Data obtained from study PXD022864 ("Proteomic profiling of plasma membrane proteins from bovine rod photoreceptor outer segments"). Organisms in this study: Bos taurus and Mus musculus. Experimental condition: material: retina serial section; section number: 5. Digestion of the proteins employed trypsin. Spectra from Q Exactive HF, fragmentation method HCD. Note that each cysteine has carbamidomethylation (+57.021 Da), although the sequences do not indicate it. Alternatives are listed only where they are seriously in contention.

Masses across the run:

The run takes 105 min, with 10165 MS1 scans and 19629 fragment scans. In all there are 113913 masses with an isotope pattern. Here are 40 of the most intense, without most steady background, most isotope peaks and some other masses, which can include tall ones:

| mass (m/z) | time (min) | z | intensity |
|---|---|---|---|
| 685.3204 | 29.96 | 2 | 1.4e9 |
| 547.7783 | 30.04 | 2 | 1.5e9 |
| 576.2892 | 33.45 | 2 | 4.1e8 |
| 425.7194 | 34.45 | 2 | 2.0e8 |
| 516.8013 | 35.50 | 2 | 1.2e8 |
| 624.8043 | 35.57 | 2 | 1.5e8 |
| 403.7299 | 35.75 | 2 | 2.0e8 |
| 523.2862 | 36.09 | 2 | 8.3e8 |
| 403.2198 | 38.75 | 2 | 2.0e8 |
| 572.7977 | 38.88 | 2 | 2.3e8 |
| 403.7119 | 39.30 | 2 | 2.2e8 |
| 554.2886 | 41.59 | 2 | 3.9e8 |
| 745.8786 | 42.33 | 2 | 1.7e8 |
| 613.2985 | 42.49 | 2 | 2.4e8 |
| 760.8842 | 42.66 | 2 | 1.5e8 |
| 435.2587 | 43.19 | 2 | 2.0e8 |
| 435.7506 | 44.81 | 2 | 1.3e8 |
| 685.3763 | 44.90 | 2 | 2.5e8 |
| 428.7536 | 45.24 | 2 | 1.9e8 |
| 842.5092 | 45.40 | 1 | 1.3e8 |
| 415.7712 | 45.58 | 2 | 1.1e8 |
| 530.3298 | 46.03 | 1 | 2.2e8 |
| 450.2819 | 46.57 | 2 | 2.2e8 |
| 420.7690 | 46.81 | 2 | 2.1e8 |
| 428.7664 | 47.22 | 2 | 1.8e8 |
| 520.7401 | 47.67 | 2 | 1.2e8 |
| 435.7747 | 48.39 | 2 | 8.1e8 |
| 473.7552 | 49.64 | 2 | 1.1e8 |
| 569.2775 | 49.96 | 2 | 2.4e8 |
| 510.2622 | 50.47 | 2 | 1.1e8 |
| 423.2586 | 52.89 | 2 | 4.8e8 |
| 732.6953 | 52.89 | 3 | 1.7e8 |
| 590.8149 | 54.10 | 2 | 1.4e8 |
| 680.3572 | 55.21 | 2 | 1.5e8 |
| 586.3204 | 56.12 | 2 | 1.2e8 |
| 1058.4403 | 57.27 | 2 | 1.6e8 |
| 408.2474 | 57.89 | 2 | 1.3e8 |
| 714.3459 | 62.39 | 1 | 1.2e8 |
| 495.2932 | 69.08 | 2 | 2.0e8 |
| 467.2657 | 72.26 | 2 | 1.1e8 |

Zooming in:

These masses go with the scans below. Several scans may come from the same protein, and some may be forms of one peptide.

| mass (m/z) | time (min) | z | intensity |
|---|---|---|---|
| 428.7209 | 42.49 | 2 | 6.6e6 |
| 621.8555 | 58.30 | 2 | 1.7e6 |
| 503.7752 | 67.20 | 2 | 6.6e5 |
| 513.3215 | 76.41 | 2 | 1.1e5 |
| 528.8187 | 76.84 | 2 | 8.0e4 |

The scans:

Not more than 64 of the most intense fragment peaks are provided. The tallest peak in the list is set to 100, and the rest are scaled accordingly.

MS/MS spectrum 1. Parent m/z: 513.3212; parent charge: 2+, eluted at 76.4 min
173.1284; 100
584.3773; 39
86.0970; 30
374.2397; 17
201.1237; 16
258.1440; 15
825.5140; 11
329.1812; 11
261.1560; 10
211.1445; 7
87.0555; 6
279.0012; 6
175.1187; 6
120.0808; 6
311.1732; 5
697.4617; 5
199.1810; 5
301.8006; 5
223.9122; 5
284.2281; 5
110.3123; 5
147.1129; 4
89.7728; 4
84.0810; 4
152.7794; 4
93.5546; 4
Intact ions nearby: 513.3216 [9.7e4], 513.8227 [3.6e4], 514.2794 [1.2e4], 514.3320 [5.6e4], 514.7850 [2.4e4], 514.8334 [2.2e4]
Peak assignments:
84.08: imm K-NH3
86.10: imm L/I
147.11: y1+
173.13: a2+
201.12: b2+
211.14: int(IP)
258.14: b3+
261.16: y3+
311.17: b4-H2O+
329.18: b4+
374.24: y4+
584.38: y6+
697.46: y7+
825.51: y9+
Possible identities:
- SLGAIPILGGK (99%)
Source protein: Solute carrier family 15 member 2 (Slc15a2, Q9ES07)

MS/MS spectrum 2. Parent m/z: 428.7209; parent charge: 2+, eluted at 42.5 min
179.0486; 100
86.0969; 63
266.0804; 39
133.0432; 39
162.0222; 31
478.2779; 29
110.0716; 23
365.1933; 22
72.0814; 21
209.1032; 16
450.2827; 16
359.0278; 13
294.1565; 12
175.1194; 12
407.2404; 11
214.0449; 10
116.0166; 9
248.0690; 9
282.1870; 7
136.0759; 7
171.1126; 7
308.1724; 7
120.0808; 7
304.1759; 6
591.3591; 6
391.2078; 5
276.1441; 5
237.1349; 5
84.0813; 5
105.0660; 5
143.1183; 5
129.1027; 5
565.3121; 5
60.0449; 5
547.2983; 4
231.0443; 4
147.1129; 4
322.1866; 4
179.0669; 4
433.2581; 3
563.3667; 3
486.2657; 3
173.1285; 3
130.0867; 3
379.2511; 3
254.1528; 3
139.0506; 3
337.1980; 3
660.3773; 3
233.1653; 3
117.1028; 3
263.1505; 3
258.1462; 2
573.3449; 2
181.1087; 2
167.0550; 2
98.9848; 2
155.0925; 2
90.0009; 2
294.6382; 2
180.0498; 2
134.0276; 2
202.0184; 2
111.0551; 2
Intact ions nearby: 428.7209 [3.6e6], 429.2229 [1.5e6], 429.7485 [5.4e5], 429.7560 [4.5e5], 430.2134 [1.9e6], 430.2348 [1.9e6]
Peak assignments:
60.04: imm S
72.08: imm V
86.10: imm L/I
110.07: imm H
133.04: imm C(cam)
143.12: a2+
171.11: b2+
179.05: y1+
180.05: y1+ 13C
181.11: int(HA-CO)
209.10: int(HA)
237.13: int(VH)
248.07: y2-H2O+
266.08: y2+
294.16: int(GVH)
308.17: int(VHA)
322.19: int(HAL)
365.19: int(GVHA)
407.24: b4+
450.28: a5+
478.28: b5+
563.37: a6+
573.34: b6-H2O+
591.36: b6+
660.38: b7-H2O+
Possible identities:
- LGVHALSC (95%)
Source protein: L-lactate dehydrogenase A chain (Ldha, P06151)

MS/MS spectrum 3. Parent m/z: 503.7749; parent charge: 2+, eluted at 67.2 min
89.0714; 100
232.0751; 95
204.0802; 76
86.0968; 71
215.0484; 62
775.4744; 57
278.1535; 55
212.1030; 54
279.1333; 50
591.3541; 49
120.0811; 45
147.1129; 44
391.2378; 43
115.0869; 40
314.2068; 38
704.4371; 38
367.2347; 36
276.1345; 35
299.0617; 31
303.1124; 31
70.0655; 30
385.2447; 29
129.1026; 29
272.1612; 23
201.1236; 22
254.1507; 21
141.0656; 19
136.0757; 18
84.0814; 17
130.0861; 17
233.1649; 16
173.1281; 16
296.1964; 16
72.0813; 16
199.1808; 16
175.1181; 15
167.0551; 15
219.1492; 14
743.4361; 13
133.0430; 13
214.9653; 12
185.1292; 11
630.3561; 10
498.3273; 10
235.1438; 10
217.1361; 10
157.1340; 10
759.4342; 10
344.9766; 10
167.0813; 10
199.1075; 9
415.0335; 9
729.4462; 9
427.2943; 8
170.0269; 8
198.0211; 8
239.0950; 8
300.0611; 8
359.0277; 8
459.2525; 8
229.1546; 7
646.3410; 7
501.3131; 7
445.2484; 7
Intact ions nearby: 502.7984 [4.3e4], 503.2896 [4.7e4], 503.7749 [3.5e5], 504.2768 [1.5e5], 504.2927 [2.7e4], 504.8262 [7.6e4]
Peak assignments:
84.08: imm K-NH3
86.10: imm L/I
129.10: y1-H2O+
130.09: y1-NH3+
133.04: imm C(cam)
147.11: y1+
204.08: a2+
232.08: b2+
254.15: int(AIS-H2O)
272.16: int(AIS)
278.15: y2+
296.20: int(ISI-H2O)
303.11: b3+
314.21: int(ISI)
385.24: int(AISI)
391.24: y3+
427.29: int(ISIL)
445.25: int(SILM)
459.25: y8-H2O++
591.35: y5+
704.44: y6+
775.47: y7+
Possible identities:
- ACAISILMK (99%)
Source protein: L-lactate dehydrogenase A chain (Ldha, P06151)

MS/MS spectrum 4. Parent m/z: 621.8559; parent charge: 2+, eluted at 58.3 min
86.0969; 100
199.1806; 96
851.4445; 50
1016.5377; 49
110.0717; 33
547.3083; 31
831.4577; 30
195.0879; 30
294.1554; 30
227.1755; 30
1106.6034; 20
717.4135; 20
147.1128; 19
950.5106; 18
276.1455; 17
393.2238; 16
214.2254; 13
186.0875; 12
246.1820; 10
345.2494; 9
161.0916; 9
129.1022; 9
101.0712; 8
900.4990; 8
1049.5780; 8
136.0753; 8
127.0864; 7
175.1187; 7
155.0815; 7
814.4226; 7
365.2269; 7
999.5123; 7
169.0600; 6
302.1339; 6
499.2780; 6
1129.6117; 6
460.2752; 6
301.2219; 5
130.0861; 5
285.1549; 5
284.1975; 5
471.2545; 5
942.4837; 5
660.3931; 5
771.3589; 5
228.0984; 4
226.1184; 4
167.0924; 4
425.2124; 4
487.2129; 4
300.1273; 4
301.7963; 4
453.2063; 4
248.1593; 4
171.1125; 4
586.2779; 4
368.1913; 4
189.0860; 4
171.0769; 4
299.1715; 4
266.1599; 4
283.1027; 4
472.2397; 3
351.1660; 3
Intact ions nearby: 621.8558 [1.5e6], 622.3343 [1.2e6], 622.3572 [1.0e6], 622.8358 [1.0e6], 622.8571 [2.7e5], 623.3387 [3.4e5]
Peak assignments:
86.10: imm L/I
101.07: imm Q
129.10: y1-H2O+
130.09: y1-NH3+
147.11: y1+
171.11: int(LG)
186.09: int(GQ)
199.18: a2+
227.18: b2+
246.18: y2+
284.20: b3+
285.15: int(NGI)
299.17: int(LGQ)
302.13: int(SDV)
345.25: y3+
460.28: y4+
471.25: y9-H2O++
547.31: y5+
660.39: y6+
717.41: y7+
831.46: y8+
942.48: y9-NH3+
999.51: y10-NH3+
1016.54: y10+
1129.61: y11+
Possible identities:
- ILGQNGISDVVK (99%)
Source protein: L-lactate dehydrogenase A chain (Ldha, P06151)

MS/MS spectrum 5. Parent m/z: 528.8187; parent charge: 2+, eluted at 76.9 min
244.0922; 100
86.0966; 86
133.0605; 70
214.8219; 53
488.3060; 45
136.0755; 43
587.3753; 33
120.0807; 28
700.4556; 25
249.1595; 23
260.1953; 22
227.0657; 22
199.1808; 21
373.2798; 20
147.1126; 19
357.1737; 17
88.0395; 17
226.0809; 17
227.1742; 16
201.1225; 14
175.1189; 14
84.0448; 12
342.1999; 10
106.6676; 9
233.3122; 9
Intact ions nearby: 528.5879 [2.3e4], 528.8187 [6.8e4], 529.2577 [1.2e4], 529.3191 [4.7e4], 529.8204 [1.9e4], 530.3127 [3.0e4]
Peak assignments:
84.04: imm Q-NH3
86.10: imm L/I
88.04: a1+
147.11: y1+
199.18: int(LI-CO)
226.08: b2-H2O+
227.07: b2-NH3+
227.17: int(LI)
244.09: b2+
260.20: y2+
342.20: int(DLL)
357.17: b3+
373.28: y3+
488.31: y4+
587.38: y5+
700.46: y6+
Possible identities:
- DQLIVDLLK (99%)
Source protein: L-lactate dehydrogenase A chain (Ldha, P06151) (or a close relative)

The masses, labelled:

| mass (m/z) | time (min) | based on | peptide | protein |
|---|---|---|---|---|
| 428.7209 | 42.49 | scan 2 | LGVHALSC | Ldha |
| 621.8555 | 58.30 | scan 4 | ILGQNGISDVVK | Ldha |
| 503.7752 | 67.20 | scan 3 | ACAISILMK | Ldha |
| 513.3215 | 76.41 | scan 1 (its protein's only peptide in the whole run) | SLGAIPILGGK | Slc15a2 (rests on one peptide) |
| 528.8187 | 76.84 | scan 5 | DQLIVDLLK | Ldha (or a close relative) |

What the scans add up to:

- Scans 2, 3, 4 and 5: 4 peptides of L-lactate dehydrogenase A chain (Ldha, P06151). These scans cover residues 6-14, 34-42, 178-185 and 294-305 of its 332 residues. 1 of the peptides could also come from a close relative.